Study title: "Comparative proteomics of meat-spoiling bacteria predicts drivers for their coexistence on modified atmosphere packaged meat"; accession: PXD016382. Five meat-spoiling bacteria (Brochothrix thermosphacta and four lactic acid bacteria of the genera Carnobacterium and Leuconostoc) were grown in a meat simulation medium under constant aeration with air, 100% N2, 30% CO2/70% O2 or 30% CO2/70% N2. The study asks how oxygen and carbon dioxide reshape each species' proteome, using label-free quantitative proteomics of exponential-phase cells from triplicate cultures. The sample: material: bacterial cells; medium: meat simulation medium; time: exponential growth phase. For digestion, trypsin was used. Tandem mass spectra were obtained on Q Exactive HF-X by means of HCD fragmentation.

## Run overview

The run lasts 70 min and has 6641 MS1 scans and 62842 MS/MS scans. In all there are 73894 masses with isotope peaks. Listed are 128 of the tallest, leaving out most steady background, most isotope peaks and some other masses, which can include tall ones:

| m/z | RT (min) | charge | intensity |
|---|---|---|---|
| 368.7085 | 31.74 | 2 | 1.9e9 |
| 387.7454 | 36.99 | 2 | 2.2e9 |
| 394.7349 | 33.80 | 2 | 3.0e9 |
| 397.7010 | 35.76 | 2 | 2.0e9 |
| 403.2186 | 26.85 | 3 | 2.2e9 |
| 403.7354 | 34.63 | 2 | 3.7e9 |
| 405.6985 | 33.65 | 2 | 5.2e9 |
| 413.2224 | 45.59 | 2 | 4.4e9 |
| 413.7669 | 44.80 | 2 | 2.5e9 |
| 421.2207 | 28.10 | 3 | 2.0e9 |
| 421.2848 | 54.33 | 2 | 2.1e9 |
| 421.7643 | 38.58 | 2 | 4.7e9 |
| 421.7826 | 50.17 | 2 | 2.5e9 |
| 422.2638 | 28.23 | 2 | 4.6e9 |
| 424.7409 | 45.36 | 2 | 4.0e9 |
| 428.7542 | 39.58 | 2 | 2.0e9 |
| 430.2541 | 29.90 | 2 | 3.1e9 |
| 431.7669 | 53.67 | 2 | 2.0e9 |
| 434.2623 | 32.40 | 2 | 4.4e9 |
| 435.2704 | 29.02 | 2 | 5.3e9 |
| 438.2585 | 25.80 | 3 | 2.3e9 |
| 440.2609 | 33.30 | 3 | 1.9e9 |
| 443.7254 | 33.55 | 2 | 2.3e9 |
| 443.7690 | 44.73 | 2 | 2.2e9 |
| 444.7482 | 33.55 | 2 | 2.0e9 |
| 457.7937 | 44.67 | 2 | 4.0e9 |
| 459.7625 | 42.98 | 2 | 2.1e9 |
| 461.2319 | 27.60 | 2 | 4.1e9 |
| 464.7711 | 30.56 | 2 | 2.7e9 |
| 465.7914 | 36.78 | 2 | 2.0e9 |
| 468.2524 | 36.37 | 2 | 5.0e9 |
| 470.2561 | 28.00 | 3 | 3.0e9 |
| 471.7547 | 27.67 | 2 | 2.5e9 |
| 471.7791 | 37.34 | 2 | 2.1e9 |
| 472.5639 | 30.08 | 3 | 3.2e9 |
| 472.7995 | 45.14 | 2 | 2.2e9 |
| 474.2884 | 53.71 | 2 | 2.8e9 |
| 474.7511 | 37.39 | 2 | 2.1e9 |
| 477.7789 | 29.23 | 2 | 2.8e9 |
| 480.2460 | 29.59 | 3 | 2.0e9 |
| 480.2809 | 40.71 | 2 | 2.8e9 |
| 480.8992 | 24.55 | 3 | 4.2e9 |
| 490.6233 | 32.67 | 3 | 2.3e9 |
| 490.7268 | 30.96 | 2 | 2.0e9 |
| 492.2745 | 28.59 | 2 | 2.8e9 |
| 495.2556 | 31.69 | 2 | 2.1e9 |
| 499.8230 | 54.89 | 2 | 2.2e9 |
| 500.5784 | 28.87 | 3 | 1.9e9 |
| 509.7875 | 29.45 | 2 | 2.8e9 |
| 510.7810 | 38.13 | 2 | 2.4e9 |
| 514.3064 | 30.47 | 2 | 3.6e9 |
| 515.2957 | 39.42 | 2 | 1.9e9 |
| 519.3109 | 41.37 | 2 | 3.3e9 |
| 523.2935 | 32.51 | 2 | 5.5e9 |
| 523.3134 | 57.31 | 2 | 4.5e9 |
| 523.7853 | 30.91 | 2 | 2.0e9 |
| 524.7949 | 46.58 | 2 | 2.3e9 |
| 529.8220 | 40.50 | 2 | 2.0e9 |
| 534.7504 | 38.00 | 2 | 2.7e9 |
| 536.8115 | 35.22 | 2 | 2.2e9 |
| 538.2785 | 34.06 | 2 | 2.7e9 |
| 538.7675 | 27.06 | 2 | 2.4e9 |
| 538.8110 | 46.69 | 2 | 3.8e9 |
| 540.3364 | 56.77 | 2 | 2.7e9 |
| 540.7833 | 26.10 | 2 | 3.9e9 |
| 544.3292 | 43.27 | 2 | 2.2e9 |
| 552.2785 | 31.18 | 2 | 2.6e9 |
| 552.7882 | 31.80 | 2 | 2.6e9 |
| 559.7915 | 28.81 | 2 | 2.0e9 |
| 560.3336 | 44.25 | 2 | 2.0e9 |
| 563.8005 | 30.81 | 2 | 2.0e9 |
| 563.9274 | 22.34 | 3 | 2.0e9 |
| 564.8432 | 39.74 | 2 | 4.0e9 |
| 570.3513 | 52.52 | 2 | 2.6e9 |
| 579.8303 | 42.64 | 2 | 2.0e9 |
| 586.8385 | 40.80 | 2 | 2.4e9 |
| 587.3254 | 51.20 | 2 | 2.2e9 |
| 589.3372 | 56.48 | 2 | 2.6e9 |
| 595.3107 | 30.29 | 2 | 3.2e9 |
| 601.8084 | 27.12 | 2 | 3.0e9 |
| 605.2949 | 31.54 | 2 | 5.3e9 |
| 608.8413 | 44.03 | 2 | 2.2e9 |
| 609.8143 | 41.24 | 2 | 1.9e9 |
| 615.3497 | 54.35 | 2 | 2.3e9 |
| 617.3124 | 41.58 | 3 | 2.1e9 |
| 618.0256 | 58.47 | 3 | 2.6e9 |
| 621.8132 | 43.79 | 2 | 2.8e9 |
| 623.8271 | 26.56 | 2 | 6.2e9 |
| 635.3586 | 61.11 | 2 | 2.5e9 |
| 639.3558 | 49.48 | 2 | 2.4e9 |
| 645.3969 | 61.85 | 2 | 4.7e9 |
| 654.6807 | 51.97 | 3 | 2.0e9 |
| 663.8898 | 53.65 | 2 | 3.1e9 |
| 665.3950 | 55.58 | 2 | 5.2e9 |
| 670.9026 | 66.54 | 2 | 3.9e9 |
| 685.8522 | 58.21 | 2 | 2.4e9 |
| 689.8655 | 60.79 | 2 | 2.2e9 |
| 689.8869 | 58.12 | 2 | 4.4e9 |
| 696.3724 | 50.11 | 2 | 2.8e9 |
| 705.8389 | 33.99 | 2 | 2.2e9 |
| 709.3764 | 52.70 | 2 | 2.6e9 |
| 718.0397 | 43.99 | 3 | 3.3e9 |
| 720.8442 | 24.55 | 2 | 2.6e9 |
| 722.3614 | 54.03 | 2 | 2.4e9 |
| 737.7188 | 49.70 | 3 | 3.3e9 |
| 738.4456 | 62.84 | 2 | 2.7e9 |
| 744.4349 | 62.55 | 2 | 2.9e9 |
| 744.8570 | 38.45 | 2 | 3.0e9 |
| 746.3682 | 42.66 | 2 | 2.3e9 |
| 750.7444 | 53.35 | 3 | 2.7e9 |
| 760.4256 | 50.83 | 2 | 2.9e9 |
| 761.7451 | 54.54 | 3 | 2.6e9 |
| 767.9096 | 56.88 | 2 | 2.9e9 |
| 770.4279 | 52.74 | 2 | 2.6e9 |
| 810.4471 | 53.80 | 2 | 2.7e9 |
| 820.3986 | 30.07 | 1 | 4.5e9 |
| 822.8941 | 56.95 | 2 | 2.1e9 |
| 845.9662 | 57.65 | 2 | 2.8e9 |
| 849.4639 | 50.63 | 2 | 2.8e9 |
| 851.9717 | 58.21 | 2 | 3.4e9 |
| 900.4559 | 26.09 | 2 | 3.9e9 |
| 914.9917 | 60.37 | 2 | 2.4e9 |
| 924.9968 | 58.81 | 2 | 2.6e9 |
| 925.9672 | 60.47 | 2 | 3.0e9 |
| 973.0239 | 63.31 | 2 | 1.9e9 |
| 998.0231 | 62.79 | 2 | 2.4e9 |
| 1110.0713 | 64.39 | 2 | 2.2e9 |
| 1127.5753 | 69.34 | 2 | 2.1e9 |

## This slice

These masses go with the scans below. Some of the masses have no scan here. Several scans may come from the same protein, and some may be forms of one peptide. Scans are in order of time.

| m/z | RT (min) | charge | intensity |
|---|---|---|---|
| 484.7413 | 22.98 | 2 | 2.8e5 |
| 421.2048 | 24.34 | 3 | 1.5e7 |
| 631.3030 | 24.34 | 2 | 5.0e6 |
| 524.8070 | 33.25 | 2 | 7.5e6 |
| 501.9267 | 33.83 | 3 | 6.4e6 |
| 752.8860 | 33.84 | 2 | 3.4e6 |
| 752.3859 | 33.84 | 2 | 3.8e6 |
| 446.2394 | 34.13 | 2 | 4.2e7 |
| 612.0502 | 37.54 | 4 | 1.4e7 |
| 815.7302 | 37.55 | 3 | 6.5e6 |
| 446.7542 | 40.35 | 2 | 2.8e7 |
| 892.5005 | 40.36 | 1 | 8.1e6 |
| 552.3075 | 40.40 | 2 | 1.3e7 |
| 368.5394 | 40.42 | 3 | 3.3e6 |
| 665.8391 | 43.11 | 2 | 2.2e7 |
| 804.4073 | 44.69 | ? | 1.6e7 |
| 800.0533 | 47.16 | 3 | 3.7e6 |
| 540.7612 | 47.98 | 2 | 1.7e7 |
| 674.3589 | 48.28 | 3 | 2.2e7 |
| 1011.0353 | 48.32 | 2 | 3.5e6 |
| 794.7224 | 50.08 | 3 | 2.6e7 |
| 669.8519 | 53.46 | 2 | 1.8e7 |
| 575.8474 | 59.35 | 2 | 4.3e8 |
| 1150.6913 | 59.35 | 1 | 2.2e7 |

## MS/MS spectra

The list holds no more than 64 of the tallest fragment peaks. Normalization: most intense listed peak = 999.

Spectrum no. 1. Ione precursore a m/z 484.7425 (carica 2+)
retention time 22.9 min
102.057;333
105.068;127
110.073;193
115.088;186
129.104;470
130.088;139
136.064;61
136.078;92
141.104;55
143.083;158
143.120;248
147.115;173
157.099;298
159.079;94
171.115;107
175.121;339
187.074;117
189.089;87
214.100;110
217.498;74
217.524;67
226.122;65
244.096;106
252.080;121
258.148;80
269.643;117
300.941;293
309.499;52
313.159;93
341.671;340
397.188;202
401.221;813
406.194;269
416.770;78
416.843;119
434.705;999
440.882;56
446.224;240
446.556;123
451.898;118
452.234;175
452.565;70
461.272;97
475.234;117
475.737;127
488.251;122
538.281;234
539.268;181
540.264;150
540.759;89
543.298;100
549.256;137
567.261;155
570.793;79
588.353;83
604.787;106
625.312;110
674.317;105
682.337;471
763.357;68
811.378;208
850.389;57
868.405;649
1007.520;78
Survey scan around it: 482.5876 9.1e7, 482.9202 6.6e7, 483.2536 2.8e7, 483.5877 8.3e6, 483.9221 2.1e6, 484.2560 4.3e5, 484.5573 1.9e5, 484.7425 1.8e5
Peak labels: -
Assignment: none found

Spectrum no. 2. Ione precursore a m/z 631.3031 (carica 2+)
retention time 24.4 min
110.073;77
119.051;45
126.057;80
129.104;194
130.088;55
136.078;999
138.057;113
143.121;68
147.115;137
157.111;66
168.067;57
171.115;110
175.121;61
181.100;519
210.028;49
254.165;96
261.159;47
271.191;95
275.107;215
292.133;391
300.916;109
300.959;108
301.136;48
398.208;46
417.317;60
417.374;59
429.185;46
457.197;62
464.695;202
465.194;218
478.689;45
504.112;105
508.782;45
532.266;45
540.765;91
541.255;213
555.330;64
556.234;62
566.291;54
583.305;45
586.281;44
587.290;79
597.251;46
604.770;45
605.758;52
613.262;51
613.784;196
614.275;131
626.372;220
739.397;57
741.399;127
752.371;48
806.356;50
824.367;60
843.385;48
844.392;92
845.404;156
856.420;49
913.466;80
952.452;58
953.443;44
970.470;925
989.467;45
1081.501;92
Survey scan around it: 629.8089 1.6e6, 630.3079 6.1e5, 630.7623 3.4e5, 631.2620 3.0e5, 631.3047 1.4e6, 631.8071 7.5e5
Peak labels:
110.073,Imm-H
129.104,y1-H2O
130.088,y1-NH3
136.078,Imm-Y
147.115,y1
275.107,b2-NH3
292.133,b2
540.765,y11-H2O++
541.255,y11-NH3++
555.330,y5
626.372,y6
741.399,y7
856.420,y8
952.452,y10-H2O
953.443,y10-NH3
970.470,y10
1081.501,y11-NH3
Assignment: YQGGDN[Deamidated]AGHTIK - confident, 99%
Source protein: Adenylosuccinate synthetase (purA, A0AAW9K7M9)

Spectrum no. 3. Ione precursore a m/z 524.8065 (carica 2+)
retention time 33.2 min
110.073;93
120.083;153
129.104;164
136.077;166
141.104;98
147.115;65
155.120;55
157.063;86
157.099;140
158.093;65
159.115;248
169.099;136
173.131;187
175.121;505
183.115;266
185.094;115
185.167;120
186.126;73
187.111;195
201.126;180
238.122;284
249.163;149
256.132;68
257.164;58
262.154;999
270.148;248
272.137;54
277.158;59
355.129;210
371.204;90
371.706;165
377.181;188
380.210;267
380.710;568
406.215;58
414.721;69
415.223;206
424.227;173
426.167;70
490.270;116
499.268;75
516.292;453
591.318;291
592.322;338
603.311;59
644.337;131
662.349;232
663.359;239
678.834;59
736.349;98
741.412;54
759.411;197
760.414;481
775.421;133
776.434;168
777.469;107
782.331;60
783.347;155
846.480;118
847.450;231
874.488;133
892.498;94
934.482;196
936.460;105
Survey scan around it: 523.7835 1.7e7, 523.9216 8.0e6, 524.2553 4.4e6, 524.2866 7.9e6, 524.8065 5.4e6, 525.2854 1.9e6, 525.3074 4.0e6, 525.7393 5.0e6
Peak labels:
136.077,Imm-Y
158.093,y1-NH3
175.121,y1
257.164,y2-NH3
272.137,b2
371.204,b3
499.268,b4
516.292,parent-NH3++
775.421,b6
777.469,y6
874.488,b7
892.498,y7
Assignment: RDVQYLVR - confident, 99%
Source protein: DeoR/GlpR family DNA-binding transcription regulator (RAK27_07135, A0AAW9JP69)

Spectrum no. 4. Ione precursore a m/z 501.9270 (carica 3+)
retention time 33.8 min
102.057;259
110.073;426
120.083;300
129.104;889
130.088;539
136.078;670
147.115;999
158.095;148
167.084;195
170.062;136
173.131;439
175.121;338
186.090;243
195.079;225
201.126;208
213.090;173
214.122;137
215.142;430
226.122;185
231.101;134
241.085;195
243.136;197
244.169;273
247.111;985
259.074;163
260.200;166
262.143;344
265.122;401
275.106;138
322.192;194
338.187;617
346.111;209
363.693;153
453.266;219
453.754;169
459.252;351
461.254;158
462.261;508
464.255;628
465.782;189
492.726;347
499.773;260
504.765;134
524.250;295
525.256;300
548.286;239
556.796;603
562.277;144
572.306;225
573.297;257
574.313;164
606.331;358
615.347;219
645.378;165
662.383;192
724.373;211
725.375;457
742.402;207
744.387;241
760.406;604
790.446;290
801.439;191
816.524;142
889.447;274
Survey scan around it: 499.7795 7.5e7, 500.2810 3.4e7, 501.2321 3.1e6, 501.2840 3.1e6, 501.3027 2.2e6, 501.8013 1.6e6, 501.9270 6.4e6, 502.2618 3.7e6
Peak labels:
102.057,a1
110.073,Imm-H
129.104,y1-H2O
130.088,y1-NH3
136.078,Imm-Y
147.115,y1
262.143,y2
265.122,a2
275.106,b2-H2O
462.261,y4
464.255,y8++
499.773,y9++
548.286,y10-NH3++
556.796,y10++
606.331,y11++
662.383,y6
790.446,y7
Assignment: EYVNAHQTVSLDK - confident, 99%
Source protein: DeoR/GlpR family DNA-binding transcription regulator (RAK27_07135, A0AAW9JP69)

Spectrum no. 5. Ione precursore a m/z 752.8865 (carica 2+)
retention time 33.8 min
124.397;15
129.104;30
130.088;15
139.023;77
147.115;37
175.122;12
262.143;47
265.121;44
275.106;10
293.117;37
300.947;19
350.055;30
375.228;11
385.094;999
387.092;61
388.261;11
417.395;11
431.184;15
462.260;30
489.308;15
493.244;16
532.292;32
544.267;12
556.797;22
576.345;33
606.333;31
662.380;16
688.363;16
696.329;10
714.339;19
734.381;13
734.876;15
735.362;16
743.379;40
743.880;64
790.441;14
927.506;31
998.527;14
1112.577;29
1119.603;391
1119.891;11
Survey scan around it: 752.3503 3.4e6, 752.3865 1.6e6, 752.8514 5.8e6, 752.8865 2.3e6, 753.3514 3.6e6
Peak labels:
129.104,y1-H2O
130.088,y1-NH3
147.115,y1
262.143,y2
265.121,a2
275.106,b2-H2O
293.117,b2
375.228,y3
462.260,y4
556.797,y10++
606.333,y11++
662.380,y6
696.329,b6-H2O
714.339,b6
743.379,parent-H2O++
743.880,parent-NH3++
790.441,y7
927.506,y8
998.527,y9
1112.577,y10
Assignment: EYVNAHQTVSLDK picked at isotope +1 - confident, 99%
Source protein: DeoR/GlpR family DNA-binding transcription regulator (RAK27_07135, A0AAW9JP69)

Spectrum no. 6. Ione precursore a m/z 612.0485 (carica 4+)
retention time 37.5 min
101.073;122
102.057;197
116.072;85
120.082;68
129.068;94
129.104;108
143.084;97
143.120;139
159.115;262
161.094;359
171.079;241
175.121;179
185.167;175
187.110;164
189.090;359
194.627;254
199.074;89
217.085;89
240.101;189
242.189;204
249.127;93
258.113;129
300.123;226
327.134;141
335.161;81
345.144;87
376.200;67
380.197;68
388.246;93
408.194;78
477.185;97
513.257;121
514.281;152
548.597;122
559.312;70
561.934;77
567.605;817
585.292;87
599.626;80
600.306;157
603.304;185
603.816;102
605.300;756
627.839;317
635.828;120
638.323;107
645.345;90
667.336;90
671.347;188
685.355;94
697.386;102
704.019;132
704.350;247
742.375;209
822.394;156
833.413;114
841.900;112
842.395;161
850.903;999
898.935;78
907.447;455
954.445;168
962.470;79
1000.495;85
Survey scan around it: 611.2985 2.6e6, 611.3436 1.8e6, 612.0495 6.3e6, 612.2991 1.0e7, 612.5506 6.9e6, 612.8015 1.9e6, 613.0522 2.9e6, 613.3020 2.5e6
Peak labels:
101.073,Imm-Q
102.057,Imm-E
159.115,SV-CO internal
161.094,a2
171.079,b2-H2O
175.121,y1
187.110,SV internal
189.090,b2
194.627,y3++
199.074,SE-H2O internal
217.085,SE internal
240.101,EQ-H2O internal
258.113,EQ internal
300.123,b3-H2O
327.134,SEQ-H2O internal
345.144,SEQ internal
388.246,y3
548.597,y14+++
559.312,y10++
567.605,y15+++
605.300,y16+++
627.839,y11++
638.323,y17+++
667.336,y18+++
685.355,y12++
742.375,y13++
822.394,y14++
841.900,y15-H2O++
842.395,y15-NH3++
850.903,y15++
898.935,y16-NH3++
907.447,y16++
1000.495,y18++
Assignment: TSEQSVIGC[Carbamidomethyl]NDHTLVTEADGRR - confident, 99%
Source protein: Nucleoside triphosphate/diphosphate phosphatase (RAK27_08075, A0AAW9K4I8)

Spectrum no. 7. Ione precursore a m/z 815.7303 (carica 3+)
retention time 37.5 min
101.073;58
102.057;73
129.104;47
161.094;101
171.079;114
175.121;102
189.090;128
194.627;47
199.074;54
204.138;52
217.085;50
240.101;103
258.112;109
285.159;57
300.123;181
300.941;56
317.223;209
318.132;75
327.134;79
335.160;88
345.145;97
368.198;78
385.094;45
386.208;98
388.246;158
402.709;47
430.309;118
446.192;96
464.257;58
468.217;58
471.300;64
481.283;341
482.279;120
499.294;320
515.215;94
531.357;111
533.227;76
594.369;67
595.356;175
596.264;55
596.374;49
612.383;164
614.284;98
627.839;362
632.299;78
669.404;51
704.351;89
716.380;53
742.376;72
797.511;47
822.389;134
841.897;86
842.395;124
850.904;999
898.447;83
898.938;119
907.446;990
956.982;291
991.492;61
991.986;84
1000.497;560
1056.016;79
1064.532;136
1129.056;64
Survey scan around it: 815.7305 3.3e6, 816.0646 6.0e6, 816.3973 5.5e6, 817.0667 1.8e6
The same neutral mass as scan 6, in a different charge state and at about the same time. Shared peaks include that scan's y3, y3++, y11++, y13++, y14++, y15++, y16++ and y18++.
Peak labels:
101.073,Imm-Q
102.057,Imm-E
161.094,a2
171.079,b2-H2O
175.121,y1
189.090,b2
194.627,y3++
199.074,SE-H2O internal
217.085,SE internal
240.101,EQ-H2O internal
258.112,EQ internal
300.123,b3-H2O
318.132,b3
327.134,SEQ-H2O internal
345.145,SEQ internal
388.246,y3
402.709,y7++
446.192,b4
515.215,b5-H2O
533.227,b5
614.284,b6-H2O
627.839,y11++
632.299,b6
742.376,y13++
822.389,y14++
841.897,y15-H2O++
842.395,y15-NH3++
850.904,y15++
898.447,y16-H2O++
898.938,y16-NH3++
907.446,y16++
956.982,y17++
991.492,y18-H2O++
991.986,y18-NH3++
1000.497,y18++
1056.016,y19-NH3++
1064.532,y19++
1129.056,y20++
Assignment: TSEQSVIGC[Carbamidomethyl]NDHTLVTEADGRR - confident, 99%
Source protein: Nucleoside triphosphate/diphosphate phosphatase (RAK27_08075, A0AAW9K4I8)

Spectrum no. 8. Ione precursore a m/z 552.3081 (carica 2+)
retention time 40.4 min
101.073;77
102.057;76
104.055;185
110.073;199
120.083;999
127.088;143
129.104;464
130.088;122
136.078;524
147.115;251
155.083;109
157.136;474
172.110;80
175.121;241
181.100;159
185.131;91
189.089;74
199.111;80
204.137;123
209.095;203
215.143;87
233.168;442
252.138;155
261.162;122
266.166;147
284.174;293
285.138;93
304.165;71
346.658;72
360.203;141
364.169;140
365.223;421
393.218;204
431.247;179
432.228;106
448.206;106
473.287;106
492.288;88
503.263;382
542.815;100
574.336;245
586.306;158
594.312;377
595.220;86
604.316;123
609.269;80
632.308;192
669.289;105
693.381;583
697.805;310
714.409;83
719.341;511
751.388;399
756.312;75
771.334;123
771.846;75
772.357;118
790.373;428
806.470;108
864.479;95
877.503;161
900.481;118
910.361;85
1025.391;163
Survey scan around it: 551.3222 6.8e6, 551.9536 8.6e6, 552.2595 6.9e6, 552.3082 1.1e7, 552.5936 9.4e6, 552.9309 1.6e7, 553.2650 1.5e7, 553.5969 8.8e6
Peak labels:
102.057,a1
110.073,Imm-H
120.083,Imm-F
129.104,y1-H2O
130.088,y1-NH3
136.078,Imm-Y
147.115,y1
199.111,a2
209.095,b2-H2O
266.166,y2-H2O
284.174,y2
393.218,b4-H2O
431.247,y3
448.206,YFH internal
492.288,b5-H2O
594.312,y4
693.381,y5
806.470,y6
877.503,y7
Assignment: EPAIVYFHK - confident, 99%
Source protein: Nucleoside triphosphate/diphosphate phosphatase (RAK27_08075, A0AAW9K4I8)

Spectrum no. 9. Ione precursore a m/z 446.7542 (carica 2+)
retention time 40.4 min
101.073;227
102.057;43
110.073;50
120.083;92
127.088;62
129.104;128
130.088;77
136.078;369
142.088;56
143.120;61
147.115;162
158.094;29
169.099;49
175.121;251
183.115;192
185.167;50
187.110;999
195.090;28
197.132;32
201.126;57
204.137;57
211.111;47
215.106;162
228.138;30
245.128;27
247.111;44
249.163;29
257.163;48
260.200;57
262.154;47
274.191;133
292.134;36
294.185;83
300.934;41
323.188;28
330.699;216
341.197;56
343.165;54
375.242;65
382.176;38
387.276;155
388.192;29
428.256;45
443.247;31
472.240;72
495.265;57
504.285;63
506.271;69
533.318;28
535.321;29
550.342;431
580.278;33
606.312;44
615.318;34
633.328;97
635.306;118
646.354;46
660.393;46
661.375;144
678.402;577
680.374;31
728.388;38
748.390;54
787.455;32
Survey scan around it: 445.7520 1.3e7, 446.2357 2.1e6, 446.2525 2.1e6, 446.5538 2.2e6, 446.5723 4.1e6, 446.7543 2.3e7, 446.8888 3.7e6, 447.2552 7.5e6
Relative to scan 3, the neutral mass is about 156.10 Da lighter. Recurring here: that scan's y1. Shifted by that mass: that scan's b3 to 215.106 (b2 here), b4 to 343.165 (b3 here).
Peak labels:
101.073,Imm-Q
136.078,Imm-Y
158.094,y1-NH3
175.121,y1
187.110,a2
215.106,b2
228.138,VQ internal
257.163,y2-NH3
274.191,y2
292.134,QY internal
343.165,b3
387.276,y3
533.318,y4-NH3
550.342,y4
661.375,y5-NH3
678.402,y5
Assignment: DVQYLVR - confident, 99%
Source protein: DeoR/GlpR family DNA-binding transcription regulator (RAK27_07135, A0AAW9JP69)
Likely also present: KWQYVEEISR [z=3] - y2 262.154, y3 375.242, b3 443.247, y4 504.285, b4 606.312, y5 633.328

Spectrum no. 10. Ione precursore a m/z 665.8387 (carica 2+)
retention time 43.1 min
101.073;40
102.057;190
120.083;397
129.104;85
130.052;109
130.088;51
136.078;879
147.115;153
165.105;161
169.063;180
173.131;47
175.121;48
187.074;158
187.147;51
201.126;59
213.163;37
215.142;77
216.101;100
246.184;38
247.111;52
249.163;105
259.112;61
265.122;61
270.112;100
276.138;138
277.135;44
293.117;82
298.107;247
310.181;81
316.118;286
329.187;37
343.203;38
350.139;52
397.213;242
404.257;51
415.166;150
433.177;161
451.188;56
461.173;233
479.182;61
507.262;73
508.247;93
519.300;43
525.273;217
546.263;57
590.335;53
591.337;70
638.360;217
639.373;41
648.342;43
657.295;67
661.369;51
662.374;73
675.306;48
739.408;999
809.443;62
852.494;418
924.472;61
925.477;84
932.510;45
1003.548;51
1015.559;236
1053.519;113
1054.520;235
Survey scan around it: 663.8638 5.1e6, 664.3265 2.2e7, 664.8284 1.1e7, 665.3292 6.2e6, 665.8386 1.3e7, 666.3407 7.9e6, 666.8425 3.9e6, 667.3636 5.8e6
Peak labels:
101.073,Imm-Q
102.057,a1
129.104,y1-H2O
130.088,y1-NH3
136.078,Imm-Y
147.115,y1
169.063,b2-H2O
187.074,b2
187.147,IT-CO internal
215.142,IT internal
216.101,QS internal
265.122,EY-CO internal
293.117,EY internal
298.107,b3-H2O
310.181,y2
316.118,b3
329.187,IQS internal
343.203,TIQ internal
350.139,GEY internal
397.213,y3
451.188,a4
461.173,b4-H2O
479.182,b4
507.262,y4-H2O
508.247,y4-NH3
525.273,y4
638.360,y5
675.306,b6-H2O
739.408,y6
852.494,y7
1015.559,y8
Assignment: EGEYITIQSYK - confident, 99%
Source protein: Nucleoside triphosphate/diphosphate phosphatase (RAK27_08075, A0AAW9K4I8)

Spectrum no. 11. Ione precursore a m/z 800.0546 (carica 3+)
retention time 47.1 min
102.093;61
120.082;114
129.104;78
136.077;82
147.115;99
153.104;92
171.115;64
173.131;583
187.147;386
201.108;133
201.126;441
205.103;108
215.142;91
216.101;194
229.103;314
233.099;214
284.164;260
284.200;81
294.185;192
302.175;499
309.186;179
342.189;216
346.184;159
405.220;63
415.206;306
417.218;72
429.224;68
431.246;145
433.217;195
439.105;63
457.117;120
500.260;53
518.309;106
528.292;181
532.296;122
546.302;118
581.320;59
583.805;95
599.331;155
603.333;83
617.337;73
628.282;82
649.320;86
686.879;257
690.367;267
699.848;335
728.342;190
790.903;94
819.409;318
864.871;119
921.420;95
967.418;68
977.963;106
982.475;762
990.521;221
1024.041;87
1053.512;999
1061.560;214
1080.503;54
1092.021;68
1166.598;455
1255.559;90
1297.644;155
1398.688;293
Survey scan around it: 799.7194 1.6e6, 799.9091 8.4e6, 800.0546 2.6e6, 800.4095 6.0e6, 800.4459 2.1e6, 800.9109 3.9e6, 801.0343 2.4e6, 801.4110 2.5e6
Peak labels:
129.104,y1-H2O
136.077,Imm-Y
147.115,y1
187.147,a2
215.142,b2
284.200,a3
294.185,b3-H2O
628.282,y10++
728.342,y18+++
864.871,y14++
921.420,y15++
977.963,y16++
1255.559,y10
Assignment: TIPMIITNEEPNEHYM[Oxidation]TYGK picked at isotope +1 - fairly confident, 90%
Source protein: DeoR/GlpR family DNA-binding transcription regulator (RAK27_07135, A0AAW9JP69)

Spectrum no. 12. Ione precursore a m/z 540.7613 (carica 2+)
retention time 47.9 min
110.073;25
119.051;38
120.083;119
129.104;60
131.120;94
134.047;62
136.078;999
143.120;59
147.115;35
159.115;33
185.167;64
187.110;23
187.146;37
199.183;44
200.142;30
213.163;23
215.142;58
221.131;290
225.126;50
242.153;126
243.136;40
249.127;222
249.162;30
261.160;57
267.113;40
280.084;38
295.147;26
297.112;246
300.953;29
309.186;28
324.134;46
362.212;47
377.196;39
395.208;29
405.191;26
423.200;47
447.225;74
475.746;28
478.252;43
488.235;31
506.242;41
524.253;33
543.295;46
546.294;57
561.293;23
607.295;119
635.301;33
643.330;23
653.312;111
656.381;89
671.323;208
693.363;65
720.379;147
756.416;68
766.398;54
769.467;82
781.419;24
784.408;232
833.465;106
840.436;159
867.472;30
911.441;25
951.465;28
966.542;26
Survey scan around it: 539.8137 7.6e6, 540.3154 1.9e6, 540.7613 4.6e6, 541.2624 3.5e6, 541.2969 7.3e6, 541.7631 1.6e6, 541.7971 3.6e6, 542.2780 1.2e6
Peak labels:
110.073,Imm-H
120.083,Imm-F
134.047,y1
136.078,Imm-Y
267.113,b2
297.112,y2
324.134,b3
395.208,a4
405.191,b4-H2O
423.200,b4
506.242,b5-H2O
524.253,b5
643.330,a6
653.312,b6-H2O
671.323,b6
756.416,a7
766.398,b7-H2O
784.408,b7
951.465,y8
Assignment: EHGVTFLYD - confident, 99%
Source protein: DeoR/GlpR family DNA-binding transcription regulator (RAK27_07135, A0AAW9JP69)
Likely also present: TFIIEVM[Oxidation]GR [z=2] - b2 249.127, b3 362.212, y4 478.252, y5 607.295, y6 720.379, y7 833.465

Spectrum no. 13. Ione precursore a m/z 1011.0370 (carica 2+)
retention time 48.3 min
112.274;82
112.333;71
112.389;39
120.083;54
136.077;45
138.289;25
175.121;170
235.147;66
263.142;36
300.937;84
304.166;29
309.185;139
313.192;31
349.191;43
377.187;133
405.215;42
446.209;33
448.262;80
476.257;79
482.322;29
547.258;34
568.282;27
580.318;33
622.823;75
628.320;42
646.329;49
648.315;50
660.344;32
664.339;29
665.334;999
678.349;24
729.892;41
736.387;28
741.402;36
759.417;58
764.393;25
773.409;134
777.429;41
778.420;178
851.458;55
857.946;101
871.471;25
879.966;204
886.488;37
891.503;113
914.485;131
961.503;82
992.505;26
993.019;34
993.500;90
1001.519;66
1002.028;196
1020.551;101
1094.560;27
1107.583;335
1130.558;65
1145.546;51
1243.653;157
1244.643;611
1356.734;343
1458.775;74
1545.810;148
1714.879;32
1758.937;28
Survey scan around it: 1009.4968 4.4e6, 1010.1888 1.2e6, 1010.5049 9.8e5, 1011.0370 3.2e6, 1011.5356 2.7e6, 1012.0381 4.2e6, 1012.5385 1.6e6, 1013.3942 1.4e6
Peak labels:
136.077,Imm-Y
175.121,y1
235.147,a2
263.142,b2
304.166,y2
349.191,a4
377.187,b4
405.215,y3
448.262,a5
476.257,b5
568.282,y4
622.823,y10++
646.329,b7-H2O
664.339,b7
665.334,y5
729.892,y12++
759.417,b8-H2O
773.409,y13++
777.429,b8
778.420,y6
851.458,y15++
879.966,y16++
886.488,a9
891.503,y7
914.485,b9
961.503,y17++
1001.519,b10
1002.028,parent-H2O++
1020.551,y8
1107.583,y9
1130.558,b11
1243.653,b12
1244.643,y10
1356.734,b13
1458.775,y12
1545.810,y13
1758.937,y16
Assignment: VYGGVSTIHSELIPYTER - confident, 99%
Source protein: DeoR/GlpR family DNA-binding transcription regulator (RAK27_07135, A0AAW9JP69)

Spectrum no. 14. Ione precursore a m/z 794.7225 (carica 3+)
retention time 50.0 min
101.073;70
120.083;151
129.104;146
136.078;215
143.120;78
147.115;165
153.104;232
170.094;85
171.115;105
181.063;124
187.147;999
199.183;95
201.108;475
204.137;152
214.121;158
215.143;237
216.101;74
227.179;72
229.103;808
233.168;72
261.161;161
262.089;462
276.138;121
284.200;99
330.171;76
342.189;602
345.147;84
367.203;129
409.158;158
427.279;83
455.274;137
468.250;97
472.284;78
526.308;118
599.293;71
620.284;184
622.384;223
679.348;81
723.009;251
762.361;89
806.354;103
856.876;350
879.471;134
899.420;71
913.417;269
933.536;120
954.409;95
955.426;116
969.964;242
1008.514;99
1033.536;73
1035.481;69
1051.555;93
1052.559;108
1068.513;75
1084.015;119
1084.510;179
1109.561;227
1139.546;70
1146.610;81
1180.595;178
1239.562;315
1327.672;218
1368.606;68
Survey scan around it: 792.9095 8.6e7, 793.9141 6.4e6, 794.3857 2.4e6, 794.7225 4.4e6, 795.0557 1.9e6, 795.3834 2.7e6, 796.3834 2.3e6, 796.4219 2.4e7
Peak labels:
129.104,y1-H2O
136.078,Imm-Y
147.115,y1
187.147,a2
204.137,y2
215.143,b2
284.200,a3
342.189,IPM internal
345.147,TNE internal
367.203,y3
455.274,IPMI internal
468.250,y4
599.293,y5
620.284,y10++
723.009,y18+++
762.361,y6
806.354,y13++
856.876,y14++
899.420,y7
913.417,y15++
969.964,y16++
1035.481,y17++
1084.015,y18++
1084.510,y18++ M+1
1239.562,y10
1368.606,y11
Assignment: TIPMIITNEEPNEHYMTYGK picked at isotope +1 - confident, 99%
Source protein: DeoR/GlpR family DNA-binding transcription regulator (RAK27_07135, A0AAW9JP69)

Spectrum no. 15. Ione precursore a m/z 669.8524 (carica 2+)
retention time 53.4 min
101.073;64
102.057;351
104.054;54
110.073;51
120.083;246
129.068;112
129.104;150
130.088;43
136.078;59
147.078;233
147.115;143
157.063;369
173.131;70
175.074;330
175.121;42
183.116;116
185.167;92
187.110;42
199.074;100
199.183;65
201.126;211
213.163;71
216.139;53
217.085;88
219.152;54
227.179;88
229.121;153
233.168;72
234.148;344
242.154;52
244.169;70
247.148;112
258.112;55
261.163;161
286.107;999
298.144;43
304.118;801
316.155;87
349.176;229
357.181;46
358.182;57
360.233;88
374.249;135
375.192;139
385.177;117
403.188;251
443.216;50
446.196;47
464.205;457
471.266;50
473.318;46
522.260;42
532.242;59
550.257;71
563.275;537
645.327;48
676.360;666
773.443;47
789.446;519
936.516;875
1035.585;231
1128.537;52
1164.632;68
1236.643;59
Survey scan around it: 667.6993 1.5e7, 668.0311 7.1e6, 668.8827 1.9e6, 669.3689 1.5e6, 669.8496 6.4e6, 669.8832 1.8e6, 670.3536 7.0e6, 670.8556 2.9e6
Peak labels:
102.057,Imm-E
120.083,Imm-F
129.104,y1-H2O
130.088,y1-NH3
147.078,a2
147.115,y1
157.063,b2-H2O
175.074,b2
185.167,LV-CO internal
199.074,SE-H2O internal
199.183,LL-CO internal
201.126,EV-CO internal
213.163,LV internal
216.139,y2-H2O
217.085,SE internal
219.152,VF-CO internal
227.179,LL internal
229.121,EV internal
233.168,FL-CO internal
234.148,y2
247.148,VF internal
261.163,FL internal
286.107,b3-H2O
298.144,SEV-H2O internal
304.118,b3
316.155,SEV internal
349.176,y3
360.233,VFL internal
374.249,FLL internal
375.192,a4
385.177,b4-H2O
403.188,b4
446.196,y4-H2O
464.205,y4
473.318,VFLL internal
522.260,a5
532.242,b5-H2O
550.257,b5
563.275,y5
645.327,b6-H2O
676.360,y6
789.446,y7
936.516,y8
1035.585,y9
1164.632,y10
Assignment: SSEVFLLVDDSK - confident, 99%
Source protein: DeoR/GlpR family DNA-binding transcription regulator (RAK27_07135, A0AAW9JP69)

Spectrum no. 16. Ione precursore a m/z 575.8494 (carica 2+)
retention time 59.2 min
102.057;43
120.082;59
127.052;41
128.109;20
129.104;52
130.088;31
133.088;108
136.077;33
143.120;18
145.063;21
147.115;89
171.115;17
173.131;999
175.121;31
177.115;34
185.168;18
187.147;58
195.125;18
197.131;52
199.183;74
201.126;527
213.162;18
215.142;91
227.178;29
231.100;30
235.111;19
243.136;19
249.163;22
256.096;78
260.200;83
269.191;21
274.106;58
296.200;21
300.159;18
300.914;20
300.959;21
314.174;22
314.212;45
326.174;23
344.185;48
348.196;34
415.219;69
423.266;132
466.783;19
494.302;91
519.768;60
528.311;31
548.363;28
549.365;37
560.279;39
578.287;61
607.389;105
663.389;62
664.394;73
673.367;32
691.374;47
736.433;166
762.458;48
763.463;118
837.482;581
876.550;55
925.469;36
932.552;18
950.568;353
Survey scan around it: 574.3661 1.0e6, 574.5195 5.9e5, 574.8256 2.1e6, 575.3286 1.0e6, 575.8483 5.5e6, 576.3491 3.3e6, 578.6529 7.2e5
Peak labels:
102.057,Imm-E
129.104,y1-H2O
130.088,y1-NH3
136.077,Imm-Y
147.115,y1
173.131,a2
187.147,IT-CO internal
197.131,IT-H2O internal
199.183,LI-CO internal
201.126,b2
215.142,IT internal
227.178,LI internal
231.100,TE internal
235.111,AY internal
243.136,EL internal
260.200,y2
296.200,b3-H2O
314.174,ELA internal
314.212,b3
326.174,ITE-H2O internal
344.185,ITE internal
348.196,LAY internal
423.266,y3
466.783,y8-H2O++
494.302,y4
607.389,y5
736.433,y6
837.482,y7
932.552,y8-H2O
950.568,y8
Assignment: SLITELAYLK - confident, 99%
Source protein: Adenylosuccinate synthetase (purA, A0AAW9K7M9)

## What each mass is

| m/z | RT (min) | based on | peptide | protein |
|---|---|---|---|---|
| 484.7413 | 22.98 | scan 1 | unassigned | - |
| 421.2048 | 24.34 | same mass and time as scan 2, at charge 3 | YQGGDN[Deamidated]AGHTIK | purA |
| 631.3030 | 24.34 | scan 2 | YQGGDN[Deamidated]AGHTIK | purA |
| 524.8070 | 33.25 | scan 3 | RDVQYLVR | DeoR/GlpR family DNA-binding transcription regulator (A0AAW9JP69) |
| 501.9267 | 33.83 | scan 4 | EYVNAHQTVSLDK | DeoR/GlpR family DNA-binding transcription regulator (A0AAW9JP69) |
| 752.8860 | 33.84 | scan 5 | EYVNAHQTVSLDK picked at isotope +1 | DeoR/GlpR family DNA-binding transcription regulator (A0AAW9JP69) |
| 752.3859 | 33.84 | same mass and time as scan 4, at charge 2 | EYVNAHQTVSLDK | DeoR/GlpR family DNA-binding transcription regulator (A0AAW9JP69) |
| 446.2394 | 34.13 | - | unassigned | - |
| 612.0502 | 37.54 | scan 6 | TSEQSVIGC[Carbamidomethyl]NDHTLVTEADGRR | Nucleoside triphosphate/diphosphate phosphatase (A0AAW9K4I8) |
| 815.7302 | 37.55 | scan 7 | TSEQSVIGC[Carbamidomethyl]NDHTLVTEADGRR | Nucleoside triphosphate/diphosphate phosphatase (A0AAW9K4I8) |
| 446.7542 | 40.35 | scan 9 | DVQYLVR | DeoR/GlpR family DNA-binding transcription regulator (A0AAW9JP69) |
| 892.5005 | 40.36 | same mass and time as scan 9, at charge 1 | DVQYLVR | DeoR/GlpR family DNA-binding transcription regulator (A0AAW9JP69) |
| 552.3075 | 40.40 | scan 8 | EPAIVYFHK | Nucleoside triphosphate/diphosphate phosphatase (A0AAW9K4I8) |
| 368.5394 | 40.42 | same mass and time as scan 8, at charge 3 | EPAIVYFHK | Nucleoside triphosphate/diphosphate phosphatase (A0AAW9K4I8) |
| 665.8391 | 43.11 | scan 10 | EGEYITIQSYK | Nucleoside triphosphate/diphosphate phosphatase (A0AAW9K4I8) |
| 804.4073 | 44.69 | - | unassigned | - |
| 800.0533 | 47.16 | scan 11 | TIPMIITNEEPNEHYM[Oxidation]TYGK picked at isotope +1 | DeoR/GlpR family DNA-binding transcription regulator (A0AAW9JP69) |
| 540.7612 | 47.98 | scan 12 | EHGVTFLYD | DeoR/GlpR family DNA-binding transcription regulator (A0AAW9JP69) |
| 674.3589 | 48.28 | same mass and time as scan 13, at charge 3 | VYGGVSTIHSELIPYTER | DeoR/GlpR family DNA-binding transcription regulator (A0AAW9JP69) |
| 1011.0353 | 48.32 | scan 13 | VYGGVSTIHSELIPYTER | DeoR/GlpR family DNA-binding transcription regulator (A0AAW9JP69) |
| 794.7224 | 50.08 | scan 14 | TIPMIITNEEPNEHYMTYGK picked at isotope +1 | DeoR/GlpR family DNA-binding transcription regulator (A0AAW9JP69) |
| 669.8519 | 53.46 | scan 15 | SSEVFLLVDDSK | DeoR/GlpR family DNA-binding transcription regulator (A0AAW9JP69) |
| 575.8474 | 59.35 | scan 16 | SLITELAYLK | purA |
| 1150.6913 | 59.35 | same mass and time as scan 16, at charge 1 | SLITELAYLK | purA |

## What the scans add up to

- Scans 2 and 16: 2 peptides of Adenylosuccinate synthetase (purA, A0AAW9K7M9). These scans cover residues 33-44 and 78-87 of its 430 residues.
- Scans 3, 4, 5, 9, 11, 12, 13, 14 and 15: 7 peptides of DeoR/GlpR family DNA-binding transcription regulator (RAK27_07135, A0AAW9JP69). These scans cover residues 12-24, 38-45, 52-69, 197-208 and 222-250 of its 250 residues.
- Scans 6, 7, 8 and 10: 3 peptides of Nucleoside triphosphate/diphosphate phosphatase (RAK27_08075, A0AAW9K4I8). These scans cover residues 6-16, 33-54 and 59-67 of its 177 residues.